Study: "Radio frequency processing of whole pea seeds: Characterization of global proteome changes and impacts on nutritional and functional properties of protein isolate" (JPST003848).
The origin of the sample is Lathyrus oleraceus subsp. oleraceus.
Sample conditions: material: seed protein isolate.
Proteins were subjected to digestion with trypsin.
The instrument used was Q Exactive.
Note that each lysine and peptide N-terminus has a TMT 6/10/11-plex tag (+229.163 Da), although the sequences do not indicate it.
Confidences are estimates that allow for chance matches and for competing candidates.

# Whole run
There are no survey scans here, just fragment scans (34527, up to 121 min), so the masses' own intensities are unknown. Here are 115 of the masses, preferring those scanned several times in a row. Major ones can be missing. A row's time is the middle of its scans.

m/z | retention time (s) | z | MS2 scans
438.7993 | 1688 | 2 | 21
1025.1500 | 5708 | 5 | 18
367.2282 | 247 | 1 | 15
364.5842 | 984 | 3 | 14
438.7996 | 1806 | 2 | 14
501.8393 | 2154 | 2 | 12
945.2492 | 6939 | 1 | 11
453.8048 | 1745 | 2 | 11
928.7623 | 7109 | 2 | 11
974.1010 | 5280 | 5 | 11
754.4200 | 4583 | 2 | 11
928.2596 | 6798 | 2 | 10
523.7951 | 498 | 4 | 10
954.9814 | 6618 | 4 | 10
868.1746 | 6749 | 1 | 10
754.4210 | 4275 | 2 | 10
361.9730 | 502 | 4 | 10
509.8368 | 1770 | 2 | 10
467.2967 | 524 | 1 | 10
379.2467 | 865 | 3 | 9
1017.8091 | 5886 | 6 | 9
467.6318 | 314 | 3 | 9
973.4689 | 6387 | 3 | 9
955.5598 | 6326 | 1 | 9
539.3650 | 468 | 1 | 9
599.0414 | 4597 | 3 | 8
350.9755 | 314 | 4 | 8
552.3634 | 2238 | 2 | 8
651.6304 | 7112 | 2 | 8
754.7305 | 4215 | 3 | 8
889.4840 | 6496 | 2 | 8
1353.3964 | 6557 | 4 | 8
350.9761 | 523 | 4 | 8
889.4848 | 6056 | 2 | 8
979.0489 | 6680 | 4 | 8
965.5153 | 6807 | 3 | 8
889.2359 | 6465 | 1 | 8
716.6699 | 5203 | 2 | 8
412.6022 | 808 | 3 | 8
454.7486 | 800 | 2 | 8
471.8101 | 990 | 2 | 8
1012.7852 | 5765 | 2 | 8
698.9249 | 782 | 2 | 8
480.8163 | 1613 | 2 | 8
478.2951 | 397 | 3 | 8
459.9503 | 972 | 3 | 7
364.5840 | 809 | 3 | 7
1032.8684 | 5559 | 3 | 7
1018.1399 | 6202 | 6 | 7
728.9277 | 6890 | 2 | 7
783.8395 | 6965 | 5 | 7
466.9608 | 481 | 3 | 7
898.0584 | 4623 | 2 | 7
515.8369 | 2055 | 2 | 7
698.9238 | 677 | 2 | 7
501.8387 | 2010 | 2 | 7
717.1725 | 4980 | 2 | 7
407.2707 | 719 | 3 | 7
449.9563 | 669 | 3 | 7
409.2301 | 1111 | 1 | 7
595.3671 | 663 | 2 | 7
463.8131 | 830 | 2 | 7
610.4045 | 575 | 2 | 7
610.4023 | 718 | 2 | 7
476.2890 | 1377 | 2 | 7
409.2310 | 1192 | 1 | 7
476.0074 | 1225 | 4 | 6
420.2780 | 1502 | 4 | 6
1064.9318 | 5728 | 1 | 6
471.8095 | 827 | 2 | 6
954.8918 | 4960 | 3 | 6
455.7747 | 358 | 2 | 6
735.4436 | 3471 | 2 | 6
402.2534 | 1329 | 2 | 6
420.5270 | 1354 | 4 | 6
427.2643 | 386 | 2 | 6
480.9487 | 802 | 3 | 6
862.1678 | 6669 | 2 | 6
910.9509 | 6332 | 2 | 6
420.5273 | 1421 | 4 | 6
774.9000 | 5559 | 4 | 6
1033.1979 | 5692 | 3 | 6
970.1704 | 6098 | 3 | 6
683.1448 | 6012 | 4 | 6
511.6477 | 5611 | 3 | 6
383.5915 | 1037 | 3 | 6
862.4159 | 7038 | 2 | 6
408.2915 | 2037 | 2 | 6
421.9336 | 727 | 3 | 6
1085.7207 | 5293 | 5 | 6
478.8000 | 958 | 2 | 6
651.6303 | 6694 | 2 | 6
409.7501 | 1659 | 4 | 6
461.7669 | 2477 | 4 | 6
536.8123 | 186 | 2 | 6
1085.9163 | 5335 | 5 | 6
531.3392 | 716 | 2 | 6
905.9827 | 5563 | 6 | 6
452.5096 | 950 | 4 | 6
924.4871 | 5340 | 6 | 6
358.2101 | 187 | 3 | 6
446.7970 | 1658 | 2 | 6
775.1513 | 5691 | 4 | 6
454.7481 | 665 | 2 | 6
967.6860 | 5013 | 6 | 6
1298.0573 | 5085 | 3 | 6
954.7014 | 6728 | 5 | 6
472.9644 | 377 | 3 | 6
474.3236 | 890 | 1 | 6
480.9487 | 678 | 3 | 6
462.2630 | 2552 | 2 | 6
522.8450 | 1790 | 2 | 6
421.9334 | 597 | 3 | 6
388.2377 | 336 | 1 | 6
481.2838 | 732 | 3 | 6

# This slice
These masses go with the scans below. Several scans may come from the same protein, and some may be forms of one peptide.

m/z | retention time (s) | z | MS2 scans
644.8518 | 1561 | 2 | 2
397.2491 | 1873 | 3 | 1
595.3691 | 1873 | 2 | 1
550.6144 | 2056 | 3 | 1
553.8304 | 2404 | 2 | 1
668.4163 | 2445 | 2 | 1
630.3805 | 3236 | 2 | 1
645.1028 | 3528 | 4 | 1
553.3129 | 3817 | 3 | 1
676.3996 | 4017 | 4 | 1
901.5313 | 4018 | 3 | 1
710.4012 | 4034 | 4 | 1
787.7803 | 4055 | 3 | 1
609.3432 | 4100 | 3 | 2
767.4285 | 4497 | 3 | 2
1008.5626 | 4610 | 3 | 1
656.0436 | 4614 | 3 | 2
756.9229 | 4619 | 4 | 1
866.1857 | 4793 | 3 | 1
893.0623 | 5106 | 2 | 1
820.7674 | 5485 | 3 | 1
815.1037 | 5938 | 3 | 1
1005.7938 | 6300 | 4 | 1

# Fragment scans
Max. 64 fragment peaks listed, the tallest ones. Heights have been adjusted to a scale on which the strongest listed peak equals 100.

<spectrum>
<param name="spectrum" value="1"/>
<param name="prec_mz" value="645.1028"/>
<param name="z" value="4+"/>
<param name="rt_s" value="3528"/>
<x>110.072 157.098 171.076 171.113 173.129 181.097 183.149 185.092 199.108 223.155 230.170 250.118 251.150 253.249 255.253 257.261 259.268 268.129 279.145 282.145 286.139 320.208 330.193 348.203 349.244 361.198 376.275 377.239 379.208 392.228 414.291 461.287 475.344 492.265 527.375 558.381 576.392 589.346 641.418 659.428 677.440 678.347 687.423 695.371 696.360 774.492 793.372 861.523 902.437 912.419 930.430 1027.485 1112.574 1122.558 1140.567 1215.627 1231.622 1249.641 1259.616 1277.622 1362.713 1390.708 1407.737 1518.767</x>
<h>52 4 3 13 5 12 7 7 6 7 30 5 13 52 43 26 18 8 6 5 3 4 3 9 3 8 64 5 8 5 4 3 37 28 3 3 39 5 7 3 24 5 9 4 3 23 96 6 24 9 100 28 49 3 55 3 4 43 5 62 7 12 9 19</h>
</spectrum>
Putative peptide: FDWDHPIHLQPTSPTTVK
Conf.: almost certain, 99%
Ions assigned:
110.072,H immonium
157.098,internal-SP-CO
171.113,internal-PT-CO
181.097,internal-PT-H2O
185.092,internal-SP
199.108,internal-PT
223.155,internal-IH-CO
230.170,tag ion
251.150,internal-IH
268.129,internal-PTS-H2O
286.139,internal-PTS
348.203,internal-HPI
349.244,a(1)
376.275,y(1)
377.239,b(1)
379.208,internal-HLQ
461.287,internal-PIHL
475.344,y(2)
492.265,b(2)
558.381,y(3)-H2O
576.392,y(3)
589.346,internal-PIHLQ
659.428,y(4)-H2O
677.440,y(4)
678.347,b(3)
774.492,y(5)
793.372,b(4)
861.523,y(6)
902.437,a(5)
912.419,b(5)-H2O
930.430,b(5)
1027.485,b(6)
1112.574,a(7)
1122.558,b(7)-H2O
1140.567,b(7)
1259.616,b(8)-H2O
1277.622,b(8)
1362.713,a(9)
1390.708,b(9)
1518.767,b(10)

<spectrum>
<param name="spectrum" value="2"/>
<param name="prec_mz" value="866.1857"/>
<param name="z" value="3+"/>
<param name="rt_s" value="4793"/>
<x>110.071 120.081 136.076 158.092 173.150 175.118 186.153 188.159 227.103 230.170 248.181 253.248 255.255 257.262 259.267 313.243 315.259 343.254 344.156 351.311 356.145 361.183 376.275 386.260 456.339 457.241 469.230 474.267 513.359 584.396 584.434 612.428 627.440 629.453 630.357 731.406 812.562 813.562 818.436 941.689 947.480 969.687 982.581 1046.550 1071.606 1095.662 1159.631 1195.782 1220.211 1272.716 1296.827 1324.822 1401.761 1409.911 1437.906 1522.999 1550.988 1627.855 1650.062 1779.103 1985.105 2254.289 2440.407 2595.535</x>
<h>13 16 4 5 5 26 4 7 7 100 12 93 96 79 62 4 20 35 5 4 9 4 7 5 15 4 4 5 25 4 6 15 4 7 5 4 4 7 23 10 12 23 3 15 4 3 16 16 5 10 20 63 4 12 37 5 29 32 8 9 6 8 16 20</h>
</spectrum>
Putative peptide: LLGVKPEEILVESTGVIGER
Conf.: almost certain, 99%
Ions assigned:
158.092,y(1)-NH3
175.118,y(1)
227.103,internal-PE
230.170,tag ion
315.259,a(1)
343.254,b(1)
344.156,y(3)-NH3
356.145,internal-PEE
361.183,y(3)
456.339,b(2)
457.241,y(4)-NH3
469.230,internal-PEEI
474.267,y(4)
513.359,b(3)
584.434,a(4)
612.428,b(4)
627.440,internal-LGVK
630.357,y(6)
731.406,y(7)
818.436,y(8)
941.689,a(5)
947.480,y(9)
969.687,b(5)
1046.550,y(10)
1159.631,y(11)
1195.782,b(7)
1272.716,y(12)
1296.827,a(8)
1324.822,b(8)
1401.761,y(13)
1409.911,a(9)
1437.906,b(9)
1522.999,a(10)
1550.988,b(10)
1627.855,y(15)
1650.062,b(11)
1779.103,b(12)
1985.105,y(16)
2254.289,y(19)

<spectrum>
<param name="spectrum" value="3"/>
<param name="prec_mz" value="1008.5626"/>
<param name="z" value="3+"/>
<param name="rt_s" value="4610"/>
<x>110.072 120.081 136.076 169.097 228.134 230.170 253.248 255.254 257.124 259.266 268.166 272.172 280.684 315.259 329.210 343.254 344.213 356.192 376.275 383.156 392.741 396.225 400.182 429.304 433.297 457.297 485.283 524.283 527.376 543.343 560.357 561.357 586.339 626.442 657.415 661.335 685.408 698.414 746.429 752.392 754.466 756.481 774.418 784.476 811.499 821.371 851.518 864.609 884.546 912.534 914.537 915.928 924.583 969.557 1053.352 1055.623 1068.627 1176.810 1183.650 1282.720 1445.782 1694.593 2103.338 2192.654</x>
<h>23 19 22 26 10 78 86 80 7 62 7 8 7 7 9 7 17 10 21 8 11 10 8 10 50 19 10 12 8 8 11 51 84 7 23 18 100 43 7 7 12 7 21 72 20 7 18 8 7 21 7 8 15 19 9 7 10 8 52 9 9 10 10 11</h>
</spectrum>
Putative peptide: NIEVVQGVDVYPAVQQMLIHQGK
Conf.: almost certain, 99%
Ions assigned:
110.072,H immonium
136.076,Y immonium
169.097,internal-PA
228.134,internal-VQ
230.170,tag ion
257.124,internal-QQ
268.166,internal-PAV
344.213,b(1)
356.192,internal-VQQ
376.275,y(1)
396.225,internal-PAVQ
400.182,internal-QGVD
429.304,a(2)
433.297,y(2)
457.297,b(2)
524.283,internal-PAVQQ
543.343,y(3)-H2O
561.357,y(3)
586.339,b(3)
657.415,a(4)
685.408,b(4)
698.414,y(4)
756.481,a(5)
784.476,b(5)
811.499,y(5)
912.534,b(6)
924.583,y(6)
969.557,b(7)
1055.623,y(7)
1068.627,b(8)
1183.650,b(9)
1282.720,b(10)
1445.782,b(11)

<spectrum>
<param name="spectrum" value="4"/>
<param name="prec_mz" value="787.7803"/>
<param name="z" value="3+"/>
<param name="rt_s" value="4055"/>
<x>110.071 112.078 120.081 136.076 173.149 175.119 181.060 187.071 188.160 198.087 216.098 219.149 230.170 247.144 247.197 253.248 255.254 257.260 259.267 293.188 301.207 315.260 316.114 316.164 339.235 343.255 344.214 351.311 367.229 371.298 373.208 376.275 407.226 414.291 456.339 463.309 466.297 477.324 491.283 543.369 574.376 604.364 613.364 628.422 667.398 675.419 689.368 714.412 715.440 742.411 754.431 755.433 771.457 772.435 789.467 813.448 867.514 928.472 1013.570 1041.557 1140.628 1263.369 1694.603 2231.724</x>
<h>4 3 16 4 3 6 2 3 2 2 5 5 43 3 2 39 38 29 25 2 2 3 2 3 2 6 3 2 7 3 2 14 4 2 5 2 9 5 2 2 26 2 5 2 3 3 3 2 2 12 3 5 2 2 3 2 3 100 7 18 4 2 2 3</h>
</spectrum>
Putative peptide: HVFEADIVFVSVNTPTK
Conf.: almost certain, 99%
Ions assigned:
110.071,H immonium
120.081,F immonium
187.071,internal-AD
198.087,internal-NT-H2O
216.098,internal-NT
219.149,internal-VF-CO
230.170,tag ion
247.144,internal-VF
316.114,internal-EAD
339.235,a(1)
367.229,b(1)
376.275,y(1)
407.226,b(5)++
466.297,b(2)
477.324,y(2)
574.376,y(3)
613.364,b(3)
675.419,y(4)
714.412,a(4)
742.411,b(4)
771.457,y(5)-H2O
772.435,y(5)-NH3
789.467,y(5)
813.448,b(5)
928.472,b(6)
1041.557,b(7)
1140.628,b(8)

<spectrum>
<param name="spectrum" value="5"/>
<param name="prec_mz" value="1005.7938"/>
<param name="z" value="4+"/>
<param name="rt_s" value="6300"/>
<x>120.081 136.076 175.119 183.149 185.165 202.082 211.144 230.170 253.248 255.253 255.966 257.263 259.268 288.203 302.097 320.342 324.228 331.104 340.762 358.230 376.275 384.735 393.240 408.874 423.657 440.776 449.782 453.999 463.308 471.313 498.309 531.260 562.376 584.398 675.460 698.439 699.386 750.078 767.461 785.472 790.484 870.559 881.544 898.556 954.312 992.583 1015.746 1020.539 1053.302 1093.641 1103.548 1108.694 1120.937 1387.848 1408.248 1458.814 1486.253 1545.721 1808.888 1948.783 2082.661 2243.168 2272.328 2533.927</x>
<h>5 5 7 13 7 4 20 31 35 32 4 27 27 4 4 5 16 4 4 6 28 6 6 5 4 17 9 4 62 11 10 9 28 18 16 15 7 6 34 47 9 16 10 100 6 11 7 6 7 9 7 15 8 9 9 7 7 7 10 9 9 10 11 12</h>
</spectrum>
Putative peptide: GALLNSLPLLVNSLTSSDEGADSAAVAMTTTDLVSK
Conf.: highly likely, 90%
Ions assigned:
183.149,internal-LP-CO
202.082,internal-NS
211.144,internal-LP
230.170,tag ion
302.097,internal-DEG
324.228,internal-LPL
358.230,b(2)
376.275,y(1)
463.308,y(2)
471.313,b(3)
562.376,y(3)
584.398,b(4)
675.460,y(4)
698.439,b(5)
767.461,b(6)-H2O
785.472,b(6)
790.484,y(5)
870.559,a(7)
898.556,b(7)
992.583,y(7)
1108.694,b(9)

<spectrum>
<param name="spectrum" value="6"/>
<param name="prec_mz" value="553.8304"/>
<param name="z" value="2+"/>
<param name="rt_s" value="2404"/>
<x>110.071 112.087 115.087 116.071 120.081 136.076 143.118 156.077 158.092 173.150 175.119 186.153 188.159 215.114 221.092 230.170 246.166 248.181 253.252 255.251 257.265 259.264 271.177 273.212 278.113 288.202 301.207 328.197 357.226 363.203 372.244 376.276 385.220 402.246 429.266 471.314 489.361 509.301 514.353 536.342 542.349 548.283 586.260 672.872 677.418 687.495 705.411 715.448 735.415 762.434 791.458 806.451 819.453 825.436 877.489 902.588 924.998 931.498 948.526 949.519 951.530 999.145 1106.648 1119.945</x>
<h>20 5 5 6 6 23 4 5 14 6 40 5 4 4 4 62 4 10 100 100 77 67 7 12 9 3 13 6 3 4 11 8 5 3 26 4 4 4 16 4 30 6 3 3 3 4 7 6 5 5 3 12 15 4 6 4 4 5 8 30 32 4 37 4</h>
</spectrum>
Putative peptide: AAGIYGGLR
Conf.: almost certain, 99%
Ions assigned:
112.087,R-NH3 immonium
136.076,Y immonium
158.092,y(1)-NH3
175.119,y(1)
230.170,tag ion
271.177,y(2)-NH3
273.212,a(1)
278.113,internal-YGG
288.202,y(2)
301.207,b(1)
328.197,y(3)-NH3
372.244,b(2)
385.220,y(4)-NH3
402.246,y(4)
429.266,b(3)
514.353,a(4)
542.349,b(4)
548.283,y(5)-NH3
677.418,a(5)
705.411,b(5)
735.415,y(7)
762.434,b(6)
791.458,a(7)
806.451,y(8)
819.453,b(7)
1106.648,precursor

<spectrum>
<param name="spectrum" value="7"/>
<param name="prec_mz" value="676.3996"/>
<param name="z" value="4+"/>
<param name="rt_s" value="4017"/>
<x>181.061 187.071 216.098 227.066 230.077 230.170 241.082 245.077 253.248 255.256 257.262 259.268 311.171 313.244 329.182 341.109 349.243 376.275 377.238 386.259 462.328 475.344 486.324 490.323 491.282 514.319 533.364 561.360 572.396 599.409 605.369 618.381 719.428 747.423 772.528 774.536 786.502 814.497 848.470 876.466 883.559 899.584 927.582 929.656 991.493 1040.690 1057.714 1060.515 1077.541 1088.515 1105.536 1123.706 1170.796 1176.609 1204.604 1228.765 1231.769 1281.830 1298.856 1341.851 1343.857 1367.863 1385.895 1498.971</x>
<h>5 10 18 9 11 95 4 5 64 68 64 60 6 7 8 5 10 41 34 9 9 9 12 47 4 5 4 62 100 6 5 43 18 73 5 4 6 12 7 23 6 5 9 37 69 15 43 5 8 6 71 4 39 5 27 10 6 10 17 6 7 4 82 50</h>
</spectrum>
Putative peptide: FLAGEEDNVISQIQKPVK
Conf.: almost certain, 99%
Ions assigned:
187.071,internal-GE
216.098,internal-SQ
227.066,internal-ED-H2O
230.077,internal-DN
230.170,tag ion
245.077,internal-ED
311.171,internal-ISQ-H2O
329.182,internal-ISQ
349.243,a(1)
376.275,y(1)
377.238,b(1)
462.328,a(2)
475.344,y(2)
486.324,internal-QK
490.323,b(2)
533.364,a(3)
561.360,b(3)
572.396,y(3)
599.409,internal-IQK
618.381,b(4)
719.428,a(5)
747.423,b(5)
848.470,a(6)
876.466,b(6)
929.656,y(4)
991.493,b(7)
1040.690,y(5)-NH3
1057.714,y(5)
1077.541,a(8)
1088.515,b(8)-NH3
1105.536,b(8)
1170.796,y(6)
1176.609,a(9)
1204.604,b(9)
1281.830,y(7)-NH3
1298.856,y(7)
1385.895,y(8)
1498.971,y(9)

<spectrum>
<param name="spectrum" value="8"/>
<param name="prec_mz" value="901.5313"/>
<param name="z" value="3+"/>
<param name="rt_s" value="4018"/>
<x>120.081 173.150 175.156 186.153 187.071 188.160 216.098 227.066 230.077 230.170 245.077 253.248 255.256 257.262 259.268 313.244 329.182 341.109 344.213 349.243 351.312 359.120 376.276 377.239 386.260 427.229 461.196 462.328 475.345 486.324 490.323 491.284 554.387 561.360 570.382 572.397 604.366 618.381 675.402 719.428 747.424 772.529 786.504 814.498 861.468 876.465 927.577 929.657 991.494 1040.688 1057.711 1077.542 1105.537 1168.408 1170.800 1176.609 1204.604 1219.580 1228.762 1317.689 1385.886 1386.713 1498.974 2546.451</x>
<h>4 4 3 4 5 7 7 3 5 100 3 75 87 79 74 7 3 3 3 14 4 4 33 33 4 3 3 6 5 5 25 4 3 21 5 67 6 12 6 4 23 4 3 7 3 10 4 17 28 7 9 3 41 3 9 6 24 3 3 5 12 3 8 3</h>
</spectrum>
Same neutral mass as scan 7, at another charge and at about the same time. The peaks in common include that scan's y(1), y(2), y(3), y(4), y(5), y(6), y(8) and y(9).
Putative peptide: FLAGEEDNVISQIQKPVK
Conf.: almost certain, 99%
Ions assigned:
120.081,F immonium
187.071,internal-GE
216.098,internal-SQ
227.066,internal-ED-H2O
230.077,internal-DN
230.170,tag ion
245.077,internal-ED
329.182,internal-ISQ
341.109,internal-EDN-H2O
349.243,a(1)
359.120,internal-EDN
376.276,y(1)
377.239,b(1)
462.328,a(2)
475.345,y(2)
486.324,internal-QK
490.323,b(2)
554.387,y(3)-H2O
561.360,b(3)
572.397,y(3)
618.381,b(4)
719.428,a(5)
747.424,b(5)
876.465,b(6)
929.657,y(4)
991.494,b(7)
1040.688,y(5)-NH3
1057.711,y(5)
1077.542,a(8)
1105.537,b(8)
1170.800,y(6)
1176.609,a(9)
1204.604,b(9)
1317.689,b(10)
1385.886,y(8)
1386.713,b(11)-H2O
1498.974,y(9)

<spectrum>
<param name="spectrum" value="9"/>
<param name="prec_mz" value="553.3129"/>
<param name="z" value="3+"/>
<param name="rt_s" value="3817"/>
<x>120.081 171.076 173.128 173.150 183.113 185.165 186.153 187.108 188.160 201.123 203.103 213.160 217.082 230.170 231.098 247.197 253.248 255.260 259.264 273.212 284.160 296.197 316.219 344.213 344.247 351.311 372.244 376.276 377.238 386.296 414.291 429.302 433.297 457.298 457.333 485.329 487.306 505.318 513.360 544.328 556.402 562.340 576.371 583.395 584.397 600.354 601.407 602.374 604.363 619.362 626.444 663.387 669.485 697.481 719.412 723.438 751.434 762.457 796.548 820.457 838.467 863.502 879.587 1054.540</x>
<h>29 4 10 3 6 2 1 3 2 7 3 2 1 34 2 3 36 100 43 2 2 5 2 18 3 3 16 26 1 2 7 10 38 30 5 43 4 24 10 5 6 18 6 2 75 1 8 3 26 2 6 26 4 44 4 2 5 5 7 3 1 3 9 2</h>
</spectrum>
Putative peptide: NLFFSTDVEK
Conf.: almost certain, 99%
Ions assigned:
120.081,F immonium
230.170,tag ion
316.219,a(1)
344.213,b(1)
376.276,y(1)
429.302,a(2)
457.298,b(2)
487.306,y(2)-H2O
505.318,y(2)
576.371,a(3)
604.363,b(3)
719.412,y(4)
723.438,a(4)
751.434,b(4)
820.457,y(5)
838.467,b(5)
1054.540,b(7)

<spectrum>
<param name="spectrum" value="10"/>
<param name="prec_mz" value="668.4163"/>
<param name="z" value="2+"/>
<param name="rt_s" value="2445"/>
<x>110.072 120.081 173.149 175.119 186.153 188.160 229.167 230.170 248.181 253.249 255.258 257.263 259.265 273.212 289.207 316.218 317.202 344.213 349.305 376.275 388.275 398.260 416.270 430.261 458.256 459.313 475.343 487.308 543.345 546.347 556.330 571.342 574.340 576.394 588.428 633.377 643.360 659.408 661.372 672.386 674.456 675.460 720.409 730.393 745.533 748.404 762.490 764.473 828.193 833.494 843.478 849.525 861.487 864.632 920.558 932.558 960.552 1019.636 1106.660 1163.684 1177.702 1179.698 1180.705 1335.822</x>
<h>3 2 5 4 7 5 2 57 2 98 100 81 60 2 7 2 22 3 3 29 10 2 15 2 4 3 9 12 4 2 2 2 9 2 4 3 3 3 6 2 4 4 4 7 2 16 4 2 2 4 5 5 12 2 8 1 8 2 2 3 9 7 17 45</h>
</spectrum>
Putative peptide: SVASSSLVK
Conf.: almost certain, 99%
Ions assigned:
230.170,tag ion
289.207,a(1)
317.202,b(1)
376.275,y(1)
388.275,a(2)
398.260,b(2)-H2O
416.270,b(2)
459.313,a(3)
475.343,y(2)
487.308,b(3)
546.347,a(4)
556.330,b(4)-H2O
574.340,b(4)
588.428,y(3)
633.377,a(5)
643.360,b(5)-H2O
659.408,precursor-H2O++
661.372,b(5)
675.460,y(4)
720.409,a(6)
730.393,b(6)-H2O
748.404,b(6)
762.490,y(5)
833.494,a(7)
843.478,b(7)-H2O
849.525,y(6)
861.487,b(7)
920.558,y(7)
932.558,a(8)
960.552,b(8)
1019.636,y(8)
1335.822,precursor

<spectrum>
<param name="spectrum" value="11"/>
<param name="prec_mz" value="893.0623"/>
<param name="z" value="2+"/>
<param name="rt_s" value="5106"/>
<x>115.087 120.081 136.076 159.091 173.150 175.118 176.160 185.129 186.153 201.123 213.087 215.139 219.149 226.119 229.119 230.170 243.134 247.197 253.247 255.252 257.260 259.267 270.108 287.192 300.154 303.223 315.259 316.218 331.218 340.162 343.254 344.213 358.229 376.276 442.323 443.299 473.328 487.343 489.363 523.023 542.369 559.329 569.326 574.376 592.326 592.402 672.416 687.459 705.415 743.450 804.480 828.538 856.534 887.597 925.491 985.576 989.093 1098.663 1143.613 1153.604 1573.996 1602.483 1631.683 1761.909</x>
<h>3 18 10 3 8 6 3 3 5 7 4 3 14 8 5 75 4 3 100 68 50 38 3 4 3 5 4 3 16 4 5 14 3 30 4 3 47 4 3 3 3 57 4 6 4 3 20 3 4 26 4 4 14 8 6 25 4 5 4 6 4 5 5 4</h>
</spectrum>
Putative peptide: TIDIALELITPK
Conf.: almost certain, 99%
Ions assigned:
230.170,tag ion
300.154,internal-DIA
303.223,a(1)
331.218,b(1)
376.276,y(1)
473.328,y(2)
559.329,b(3)
574.376,y(3)
672.416,b(4)
687.459,y(4)
743.450,b(5)
828.538,a(6)
856.534,b(6)
985.576,b(7)
1098.663,b(8)

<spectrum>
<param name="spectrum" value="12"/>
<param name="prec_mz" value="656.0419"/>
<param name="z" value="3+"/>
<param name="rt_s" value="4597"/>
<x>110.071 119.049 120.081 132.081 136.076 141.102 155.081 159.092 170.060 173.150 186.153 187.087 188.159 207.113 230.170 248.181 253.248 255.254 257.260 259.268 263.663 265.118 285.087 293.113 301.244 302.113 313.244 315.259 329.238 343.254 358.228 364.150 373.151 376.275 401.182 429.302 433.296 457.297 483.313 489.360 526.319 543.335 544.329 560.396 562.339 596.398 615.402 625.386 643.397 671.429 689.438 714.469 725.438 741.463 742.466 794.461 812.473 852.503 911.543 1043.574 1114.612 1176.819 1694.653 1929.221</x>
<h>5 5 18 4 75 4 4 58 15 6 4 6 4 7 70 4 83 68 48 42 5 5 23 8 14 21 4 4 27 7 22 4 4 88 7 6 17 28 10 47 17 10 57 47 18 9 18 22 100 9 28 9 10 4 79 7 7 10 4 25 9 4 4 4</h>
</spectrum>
Putative peptide: QVSVVWDAYEALK
Conf.: almost certain, 99%
Ions assigned:
136.076,Y immonium
159.092,W immonium
230.170,tag ion
265.118,internal-YE-CO
293.113,internal-YE
302.113,internal-WD
358.228,b(1)
364.150,internal-AYE
373.151,internal-WDA
376.275,y(1)
401.182,internal-VWD
429.302,a(2)
457.297,b(2)
489.360,y(2)
526.319,b(3)-H2O
544.329,b(3)
560.396,y(3)
615.402,a(4)
625.386,b(4)-H2O
643.397,b(4)
671.429,y(4)-H2O
689.438,y(4)
714.469,a(5)
725.438,b(5)-NH3
742.466,b(5)
852.503,y(5)
1043.574,b(7)
1114.612,b(8)

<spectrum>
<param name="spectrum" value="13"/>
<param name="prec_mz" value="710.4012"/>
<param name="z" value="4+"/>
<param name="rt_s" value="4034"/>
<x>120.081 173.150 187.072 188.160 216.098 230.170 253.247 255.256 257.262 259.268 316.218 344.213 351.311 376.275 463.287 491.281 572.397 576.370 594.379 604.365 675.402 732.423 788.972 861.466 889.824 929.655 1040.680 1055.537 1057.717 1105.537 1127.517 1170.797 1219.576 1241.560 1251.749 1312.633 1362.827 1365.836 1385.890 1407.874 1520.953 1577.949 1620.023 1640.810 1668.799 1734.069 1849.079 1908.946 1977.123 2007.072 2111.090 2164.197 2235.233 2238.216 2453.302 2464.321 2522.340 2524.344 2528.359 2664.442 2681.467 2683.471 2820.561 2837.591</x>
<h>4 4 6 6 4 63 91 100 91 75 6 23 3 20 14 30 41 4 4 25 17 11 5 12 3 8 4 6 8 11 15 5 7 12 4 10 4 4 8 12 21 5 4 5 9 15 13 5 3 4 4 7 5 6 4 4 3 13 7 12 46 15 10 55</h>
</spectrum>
Putative peptide: unassigned

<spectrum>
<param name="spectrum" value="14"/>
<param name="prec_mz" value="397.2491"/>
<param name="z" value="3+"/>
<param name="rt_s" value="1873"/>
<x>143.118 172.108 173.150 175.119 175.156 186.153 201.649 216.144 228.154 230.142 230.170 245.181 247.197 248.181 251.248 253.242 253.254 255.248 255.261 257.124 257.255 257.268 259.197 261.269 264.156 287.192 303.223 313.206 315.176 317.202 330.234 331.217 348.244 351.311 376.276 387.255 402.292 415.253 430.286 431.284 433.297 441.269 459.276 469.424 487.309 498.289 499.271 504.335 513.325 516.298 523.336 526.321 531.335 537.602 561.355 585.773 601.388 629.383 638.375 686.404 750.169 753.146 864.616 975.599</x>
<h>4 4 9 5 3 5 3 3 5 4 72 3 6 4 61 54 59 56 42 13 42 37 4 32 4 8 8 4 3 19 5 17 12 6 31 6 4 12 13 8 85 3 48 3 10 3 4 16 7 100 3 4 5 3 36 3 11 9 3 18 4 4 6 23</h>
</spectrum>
Putative peptide: TQGLGAGK
Conf.: almost certain, 99%
Ions assigned:
230.170,tag ion
303.223,a(1)
331.217,b(1)
376.276,y(1)
431.284,a(2)
433.297,y(2)
441.269,b(2)-H2O
459.276,b(2)
487.309,y(3)-NH3
498.289,b(3)-H2O
499.271,b(3)-NH3
504.335,y(3)
516.298,b(3)
561.355,y(4)
601.388,a(4)
629.383,b(4)
686.404,b(5)

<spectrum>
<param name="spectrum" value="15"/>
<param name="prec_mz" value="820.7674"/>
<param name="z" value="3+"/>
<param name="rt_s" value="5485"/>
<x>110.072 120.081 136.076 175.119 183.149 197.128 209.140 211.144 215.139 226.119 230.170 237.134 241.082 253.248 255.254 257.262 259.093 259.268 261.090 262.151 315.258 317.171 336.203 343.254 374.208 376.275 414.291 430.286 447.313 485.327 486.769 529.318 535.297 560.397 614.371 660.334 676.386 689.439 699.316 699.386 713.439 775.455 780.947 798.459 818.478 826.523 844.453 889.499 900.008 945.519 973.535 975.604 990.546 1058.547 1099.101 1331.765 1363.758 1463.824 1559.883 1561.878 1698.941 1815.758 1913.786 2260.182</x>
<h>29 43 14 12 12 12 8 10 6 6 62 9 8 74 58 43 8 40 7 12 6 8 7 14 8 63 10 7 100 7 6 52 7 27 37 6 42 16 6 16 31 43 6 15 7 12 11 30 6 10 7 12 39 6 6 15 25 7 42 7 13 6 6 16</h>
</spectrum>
Putative peptide: LAAEVLM(ox)QNWDVALEELNR selected as M+1
Conf.: more likely than not, 80%
Also possible: LAAEVLMQNW(ox)DVALEELNR selected as M+1 [less likely, 10%]
The site of the modification is ambiguous.
Ions assigned (best match):
175.119,y(1)
230.170,tag ion
315.258,a(1)
343.254,b(1)
414.291,b(2)
485.327,b(3)
614.371,b(4)
660.334,y(5)
713.439,b(5)
826.523,b(6)
844.453,y(7)
1058.547,y(9)

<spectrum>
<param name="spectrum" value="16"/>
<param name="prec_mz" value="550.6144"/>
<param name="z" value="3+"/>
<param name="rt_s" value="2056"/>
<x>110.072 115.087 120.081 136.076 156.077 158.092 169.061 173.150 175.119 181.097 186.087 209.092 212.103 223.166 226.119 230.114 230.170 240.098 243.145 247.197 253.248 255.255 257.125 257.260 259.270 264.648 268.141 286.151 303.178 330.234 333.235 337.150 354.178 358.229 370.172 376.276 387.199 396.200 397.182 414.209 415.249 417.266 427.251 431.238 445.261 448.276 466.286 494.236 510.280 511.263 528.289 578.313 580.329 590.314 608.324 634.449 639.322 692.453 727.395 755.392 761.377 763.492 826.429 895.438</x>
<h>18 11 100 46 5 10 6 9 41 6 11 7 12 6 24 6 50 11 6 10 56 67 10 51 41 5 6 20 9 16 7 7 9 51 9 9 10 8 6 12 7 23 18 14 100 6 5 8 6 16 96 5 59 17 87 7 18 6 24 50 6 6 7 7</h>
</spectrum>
Putative peptide: QSYFAN(-nh3)AQPQQR
Conf.: more likely than not, 70%
Ions assigned:
120.081,F immonium
136.076,Y immonium
158.092,y(1)-NH3
169.061,internal-AN(-nh3)
175.119,y(1)
226.119,internal-QP
230.170,tag ion
240.098,internal-AN(-nh3)A
257.125,internal-QQ
264.648,y(4)++
286.151,y(2)-NH3
303.178,y(2)
330.234,a(1)
354.178,internal-QPQ
358.229,b(1)
414.209,y(3)-NH3
417.266,a(2)
427.251,b(2)-H2O
431.238,y(3)
445.261,b(2)
510.280,y(4)-H2O
511.263,y(4)-NH3
528.289,y(4)
580.329,a(3)
590.314,b(3)-H2O
608.324,b(3)
639.322,y(5)-NH3
727.395,a(4)
755.392,b(4)
826.429,b(5)
895.438,y(8)

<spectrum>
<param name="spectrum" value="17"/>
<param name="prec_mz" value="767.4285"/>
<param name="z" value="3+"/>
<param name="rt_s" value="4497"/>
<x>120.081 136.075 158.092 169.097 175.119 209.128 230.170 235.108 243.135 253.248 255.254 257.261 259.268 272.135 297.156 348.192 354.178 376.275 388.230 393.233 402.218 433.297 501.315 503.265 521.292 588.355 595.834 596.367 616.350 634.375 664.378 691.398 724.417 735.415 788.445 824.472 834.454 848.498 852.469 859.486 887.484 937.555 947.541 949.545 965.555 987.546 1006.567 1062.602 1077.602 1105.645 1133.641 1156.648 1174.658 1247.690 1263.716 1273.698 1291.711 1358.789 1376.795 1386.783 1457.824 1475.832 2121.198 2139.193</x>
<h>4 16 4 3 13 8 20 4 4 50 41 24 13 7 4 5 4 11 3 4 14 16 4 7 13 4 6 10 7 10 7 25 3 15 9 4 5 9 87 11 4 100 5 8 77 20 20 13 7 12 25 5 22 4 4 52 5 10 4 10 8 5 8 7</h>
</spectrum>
Putative peptide: YQIGPAQIEALYQYGK
Conf.: almost certain, 99%
Ions assigned:
136.075,Y immonium
230.170,tag ion
376.275,y(1)
393.233,b(1)
433.297,y(2)
521.292,b(2)
634.375,b(3)
691.398,b(4)
724.417,y(4)
788.445,b(5)
859.486,b(6)
887.484,y(5)
987.546,b(7)

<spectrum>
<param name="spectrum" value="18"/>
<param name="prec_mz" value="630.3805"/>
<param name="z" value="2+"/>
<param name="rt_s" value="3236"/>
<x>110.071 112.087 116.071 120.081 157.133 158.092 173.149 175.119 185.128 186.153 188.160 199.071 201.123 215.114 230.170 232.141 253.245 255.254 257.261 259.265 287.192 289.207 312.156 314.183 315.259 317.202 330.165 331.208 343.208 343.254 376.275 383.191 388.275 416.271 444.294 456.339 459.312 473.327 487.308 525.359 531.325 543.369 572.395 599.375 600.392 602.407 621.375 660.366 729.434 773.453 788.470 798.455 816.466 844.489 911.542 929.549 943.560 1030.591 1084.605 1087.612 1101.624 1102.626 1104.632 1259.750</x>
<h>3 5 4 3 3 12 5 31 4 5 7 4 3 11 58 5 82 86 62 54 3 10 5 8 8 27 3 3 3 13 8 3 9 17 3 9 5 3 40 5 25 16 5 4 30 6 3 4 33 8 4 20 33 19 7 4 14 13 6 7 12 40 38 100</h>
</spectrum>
Putative peptide: SVAIESLVGR
Conf.: almost certain, 99%
Ions assigned:
112.087,R-NH3 immonium
158.092,y(1)-NH3
175.119,y(1)
215.114,y(2)-NH3
230.170,tag ion
232.141,y(2)
289.207,a(1)
312.156,internal-IES-H2O
314.183,y(3)-NH3
317.202,b(1)
330.165,internal-IES
331.208,y(3)
388.275,a(2)
416.271,b(2)
444.294,y(4)
459.312,a(3)
487.308,b(3)
531.325,y(5)
572.395,a(4)
600.392,b(4)
621.375,precursor-H2O++
660.366,y(6)
729.434,b(5)
773.453,y(7)
788.470,a(6)
798.455,b(6)-H2O
816.466,b(6)
844.489,y(8)
911.542,b(7)-H2O
929.549,b(7)
943.560,y(9)
1259.750,precursor

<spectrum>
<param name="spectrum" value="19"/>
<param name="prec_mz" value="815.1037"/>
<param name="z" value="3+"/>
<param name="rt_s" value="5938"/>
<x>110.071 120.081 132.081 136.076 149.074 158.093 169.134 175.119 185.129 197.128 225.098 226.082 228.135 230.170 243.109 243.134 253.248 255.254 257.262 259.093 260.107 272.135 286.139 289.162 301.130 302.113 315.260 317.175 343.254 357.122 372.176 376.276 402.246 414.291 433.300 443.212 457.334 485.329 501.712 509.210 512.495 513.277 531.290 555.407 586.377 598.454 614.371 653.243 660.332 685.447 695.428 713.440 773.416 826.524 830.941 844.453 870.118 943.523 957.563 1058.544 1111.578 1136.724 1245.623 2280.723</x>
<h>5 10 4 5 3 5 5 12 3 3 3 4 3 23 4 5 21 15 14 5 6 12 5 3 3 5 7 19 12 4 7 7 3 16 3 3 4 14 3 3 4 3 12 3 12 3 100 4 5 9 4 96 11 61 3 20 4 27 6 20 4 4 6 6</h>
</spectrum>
Putative peptide: LAAEVLMQNWDVALEELNR
Conf.: almost certain, 99%
Ions assigned:
158.093,y(1)-NH3
175.119,y(1)
185.129,internal-AL
228.135,internal-LN
230.170,tag ion
243.109,internal-QN
243.134,internal-LE
259.093,internal-EE
260.107,internal-MQ
272.135,y(2)-NH3
286.139,internal-DVA
289.162,y(2)
301.130,internal-NW
302.113,internal-WD
315.260,a(1)
343.254,b(1)
372.176,internal-LEE
402.246,y(3)
414.291,b(2)
443.212,internal-ALEE
457.334,a(3)
485.329,b(3)
513.277,y(4)-H2O
531.290,y(4)
586.377,a(4)
614.371,b(4)
660.332,y(5)
685.447,a(5)
695.428,b(5)-H2O
713.440,b(5)
773.416,y(6)
826.524,b(6)
844.453,y(7)
943.523,y(8)
957.563,b(7)
1058.544,y(9)

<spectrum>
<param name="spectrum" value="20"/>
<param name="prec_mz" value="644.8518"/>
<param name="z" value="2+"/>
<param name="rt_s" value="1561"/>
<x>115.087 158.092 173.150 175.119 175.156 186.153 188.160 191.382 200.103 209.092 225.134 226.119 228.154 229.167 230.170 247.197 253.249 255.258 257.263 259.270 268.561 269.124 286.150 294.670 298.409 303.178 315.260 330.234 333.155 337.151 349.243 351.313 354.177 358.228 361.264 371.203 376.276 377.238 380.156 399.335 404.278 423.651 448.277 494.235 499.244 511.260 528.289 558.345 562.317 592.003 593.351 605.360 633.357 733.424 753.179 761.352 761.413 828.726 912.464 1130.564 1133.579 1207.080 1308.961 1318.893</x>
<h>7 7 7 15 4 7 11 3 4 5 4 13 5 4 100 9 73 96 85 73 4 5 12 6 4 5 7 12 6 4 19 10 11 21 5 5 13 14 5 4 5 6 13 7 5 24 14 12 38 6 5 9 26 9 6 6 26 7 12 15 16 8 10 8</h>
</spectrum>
Putative peptide: FANAQPQQR
Conf.: almost certain, 99%
Ions assigned:
158.092,y(1)-NH3
175.119,y(1)
230.170,tag ion
286.150,y(2)-NH3
303.178,y(2)
349.243,a(1)
354.177,internal-QPQ
377.238,b(1)
448.277,b(2)
511.260,y(4)-NH3
528.289,y(4)
562.317,b(3)
605.360,a(4)
633.357,b(4)
733.424,a(5)
761.413,b(5)
912.464,y(8)

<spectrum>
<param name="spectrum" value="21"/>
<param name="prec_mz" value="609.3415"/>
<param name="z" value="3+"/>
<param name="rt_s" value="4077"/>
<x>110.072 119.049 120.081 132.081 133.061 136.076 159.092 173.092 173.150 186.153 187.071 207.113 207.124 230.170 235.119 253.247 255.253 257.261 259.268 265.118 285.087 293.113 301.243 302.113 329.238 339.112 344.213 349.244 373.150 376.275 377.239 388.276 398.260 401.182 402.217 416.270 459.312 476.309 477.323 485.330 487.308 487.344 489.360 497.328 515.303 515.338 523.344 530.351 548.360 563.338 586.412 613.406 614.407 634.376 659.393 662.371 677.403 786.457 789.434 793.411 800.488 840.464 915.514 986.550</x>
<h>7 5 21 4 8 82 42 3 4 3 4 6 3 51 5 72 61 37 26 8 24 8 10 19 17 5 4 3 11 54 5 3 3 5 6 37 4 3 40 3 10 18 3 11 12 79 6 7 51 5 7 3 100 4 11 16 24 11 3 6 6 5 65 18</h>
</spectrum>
Putative peptide: VSVVWDAYEATK
Conf.: almost certain, 99%
Ions assigned:
136.076,Y immonium
159.092,W immonium
173.092,internal-AT
187.071,internal-DA
230.170,tag ion
265.118,internal-YE-CO
293.113,internal-YE
301.243,a(1)
302.113,internal-WD
329.238,b(1)
373.150,internal-WDA
376.275,y(1)
388.276,a(2)
398.260,b(2)-H2O
401.182,internal-VWD
416.270,b(2)
459.312,y(2)-H2O
477.323,y(2)
487.344,a(3)
497.328,b(3)-H2O
515.338,b(3)
530.351,y(3)-H2O
548.360,y(3)
586.412,a(4)
614.407,b(4)
659.393,y(4)-H2O
677.403,y(4)
800.488,b(5)
840.464,y(5)
915.514,b(6)
986.550,b(7)

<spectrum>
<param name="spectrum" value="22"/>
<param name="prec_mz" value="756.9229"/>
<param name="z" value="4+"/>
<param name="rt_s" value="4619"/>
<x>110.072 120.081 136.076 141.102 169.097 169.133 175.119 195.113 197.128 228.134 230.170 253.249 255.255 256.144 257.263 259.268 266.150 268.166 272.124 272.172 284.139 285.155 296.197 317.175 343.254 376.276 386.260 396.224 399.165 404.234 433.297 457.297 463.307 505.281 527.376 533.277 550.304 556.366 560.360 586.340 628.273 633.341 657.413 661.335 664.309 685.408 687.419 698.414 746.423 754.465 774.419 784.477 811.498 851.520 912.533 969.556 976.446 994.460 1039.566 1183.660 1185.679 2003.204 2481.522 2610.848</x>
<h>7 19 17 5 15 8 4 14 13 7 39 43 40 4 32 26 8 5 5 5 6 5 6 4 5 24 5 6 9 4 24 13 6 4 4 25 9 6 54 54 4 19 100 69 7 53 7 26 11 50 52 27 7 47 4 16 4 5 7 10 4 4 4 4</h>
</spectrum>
Putative peptide: NIEVVQGVDVYPAVQQMLIHQGK selected as M+1
Conf.: more likely than not, 70%
Also possible: NIEVVQGVDVYPAVQ(deam)QMLIHQGK [less likely, 15%]; NIEVVQGVDVYPAVQQ(deam)MLIHQGK [less likely, 10%]
Deamidation and a 13C precursor both add about 1 Da.
Ions assigned (best match):
110.072,H immonium
136.076,Y immonium
230.170,tag ion
268.166,internal-PAV
272.124,internal-GVD
285.155,internal-VQG
376.276,y(1)
396.224,internal-PAVQ
433.297,y(2)
457.297,b(2)
586.340,b(3)
657.413,a(4)
685.408,b(4)
698.414,y(4)
784.477,b(5)
811.498,y(5)
912.533,b(6)
969.556,b(7)
1183.660,b(9)

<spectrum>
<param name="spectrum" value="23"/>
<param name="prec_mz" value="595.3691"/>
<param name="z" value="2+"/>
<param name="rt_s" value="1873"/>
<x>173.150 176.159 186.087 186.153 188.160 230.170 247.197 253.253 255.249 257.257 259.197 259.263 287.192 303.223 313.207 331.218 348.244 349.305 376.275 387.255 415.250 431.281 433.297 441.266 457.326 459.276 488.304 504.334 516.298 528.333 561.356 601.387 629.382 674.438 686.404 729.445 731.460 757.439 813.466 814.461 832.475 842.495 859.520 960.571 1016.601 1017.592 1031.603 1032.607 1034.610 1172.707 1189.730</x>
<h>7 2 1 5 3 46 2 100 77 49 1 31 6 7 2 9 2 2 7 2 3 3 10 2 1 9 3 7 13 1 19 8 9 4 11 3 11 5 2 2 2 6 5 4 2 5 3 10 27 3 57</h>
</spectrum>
The same neutral mass as scan 14, at another charge and at about the same time. Recurring here: that scan's b(2), b(3), b(4), b(5), y(1), y(2), y(3) and y(4).
Putative peptide: TQGLGAGK
Conf.: almost certain, 99%
Ions assigned:
186.087,internal-GAG
230.170,tag ion
303.223,a(1)
331.218,b(1)
376.275,y(1)
431.281,a(2)
433.297,y(2)
441.266,b(2)-H2O
459.276,b(2)
488.304,a(3)
504.334,y(3)
516.298,b(3)
561.356,y(4)
601.387,a(4)
629.382,b(4)
674.438,y(5)
686.404,b(5)
729.445,a(6)
731.460,y(6)
757.439,b(6)
814.461,b(7)
842.495,y(7)-NH3
859.520,y(7)
1189.730,precursor

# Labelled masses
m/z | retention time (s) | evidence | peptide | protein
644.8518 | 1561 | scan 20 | FANAQPQQR | Cupin type-1 domain-containing protein (A0A9D5AEW2)
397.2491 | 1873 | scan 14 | TQGLGAGK | UDP-glucose 6-dehydrogenase (A0A9D4Y3M5)
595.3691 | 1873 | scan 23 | TQGLGAGK | UDP-glucose 6-dehydrogenase (A0A9D4Y3M5)
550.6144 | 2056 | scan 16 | QSYFAN(-nh3)AQPQQR (uncertain) | Cupin type-1 domain-containing protein (A0A9D5AEW2), if the peptide is right
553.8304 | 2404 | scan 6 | AAGIYGGLR | glutamate N-acetyltransferase (A0A9D4W3I3)
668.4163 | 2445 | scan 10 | SVASSSLVK | glutamate N-acetyltransferase (A0A9D4W3I3)
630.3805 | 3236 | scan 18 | SVAIESLVGR | glutamate N-acetyltransferase (A0A9D4W3I3)
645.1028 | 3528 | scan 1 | FDWDHPIHLQPTSPTTVK | UDP-glucose 6-dehydrogenase (A0A9D4Y3M5)
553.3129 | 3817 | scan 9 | NLFFSTDVEK | UDP-glucose 6-dehydrogenase (A0A9D4Y3M5)
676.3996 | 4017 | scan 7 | FLAGEEDNVISQIQKPVK | Cupin type-1 domain-containing protein (A0A9D5AEW2)
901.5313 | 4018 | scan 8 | FLAGEEDNVISQIQKPVK | Cupin type-1 domain-containing protein (A0A9D5AEW2)
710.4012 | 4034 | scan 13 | unknown | -
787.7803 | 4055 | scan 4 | HVFEADIVFVSVNTPTK | UDP-glucose 6-dehydrogenase (A0A9D4Y3M5)
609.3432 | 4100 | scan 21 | VSVVWDAYEATK | UDP-glucose 6-dehydrogenase (A0A9D4Y3M5)
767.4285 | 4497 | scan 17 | YQIGPAQIEALYQYGK | Eukaryotic translation initiation factor 3 subunit E (A0A9D4X241)
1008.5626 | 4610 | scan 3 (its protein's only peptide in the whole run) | NIEVVQGVDVYPAVQQMLIHQGK | Ubiquitin receptor RAD23 (A0A9D5B6S2) (rests on one peptide)
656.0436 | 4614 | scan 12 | QVSVVWDAYEALK | a variant or close relative of UDP-glucose 6-dehydrogenase (A0A9D4Y3M5)
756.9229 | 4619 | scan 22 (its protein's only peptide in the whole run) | NIEVVQGVDVYPAVQQMLIHQGK selected as M+1 (uncertain) | Ubiquitin receptor RAD23 (A0A9D5B6S2) (rests on one peptide)
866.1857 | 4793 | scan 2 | LLGVKPEEILVESTGVIGER | glutamate N-acetyltransferase (A0A9D4W3I3)
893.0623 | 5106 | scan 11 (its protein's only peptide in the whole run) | TIDIALELITPK | Coatomer subunit beta (A0A9D4VXQ5) (rests on one peptide)
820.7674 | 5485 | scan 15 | LAAEVLM(ox)QNWDVALEELNR selected as M+1 (site uncertain) | Eukaryotic translation initiation factor 3 subunit E (A0A9D4X241)
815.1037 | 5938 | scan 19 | LAAEVLMQNWDVALEELNR | Eukaryotic translation initiation factor 3 subunit E (A0A9D4X241)
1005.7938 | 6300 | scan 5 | GALLNSLPLLVNSLTSSDEGADSAAVAMTTTDLVSK | glutamate N-acetyltransferase (A0A9D4W3I3)

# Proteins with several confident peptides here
- Scans 1, 4, 9, 12, 14, 21 and 23: 6 peptides of UDP-glucose 6-dehydrogenase (KIW84_036069, A0A9D4Y3M5) or of its close relatives.
- Scans 2, 5, 6, 10 and 18: 5 peptides of glutamate N-acetyltransferase (KIW84_061833, A0A9D4W3I3). These scans cover residues 107-115, 193-212, 216-261 and 394-402 of its 501 residues.
- Scans 7, 8 and 20: 2 peptides of Cupin type-1 domain-containing protein (KIW84_050650, A0A9D5AEW2). These scans cover residues 397-414 and 437-445 of its 463 residues. Scan 16 may belong here too.
- Scans 15, 17 and 19: 2 peptides of Eukaryotic translation initiation factor 3 subunit E (KIW84_056879, A0A9D4X241). These scans cover residues 121-136 and 172-190 of its 438 residues.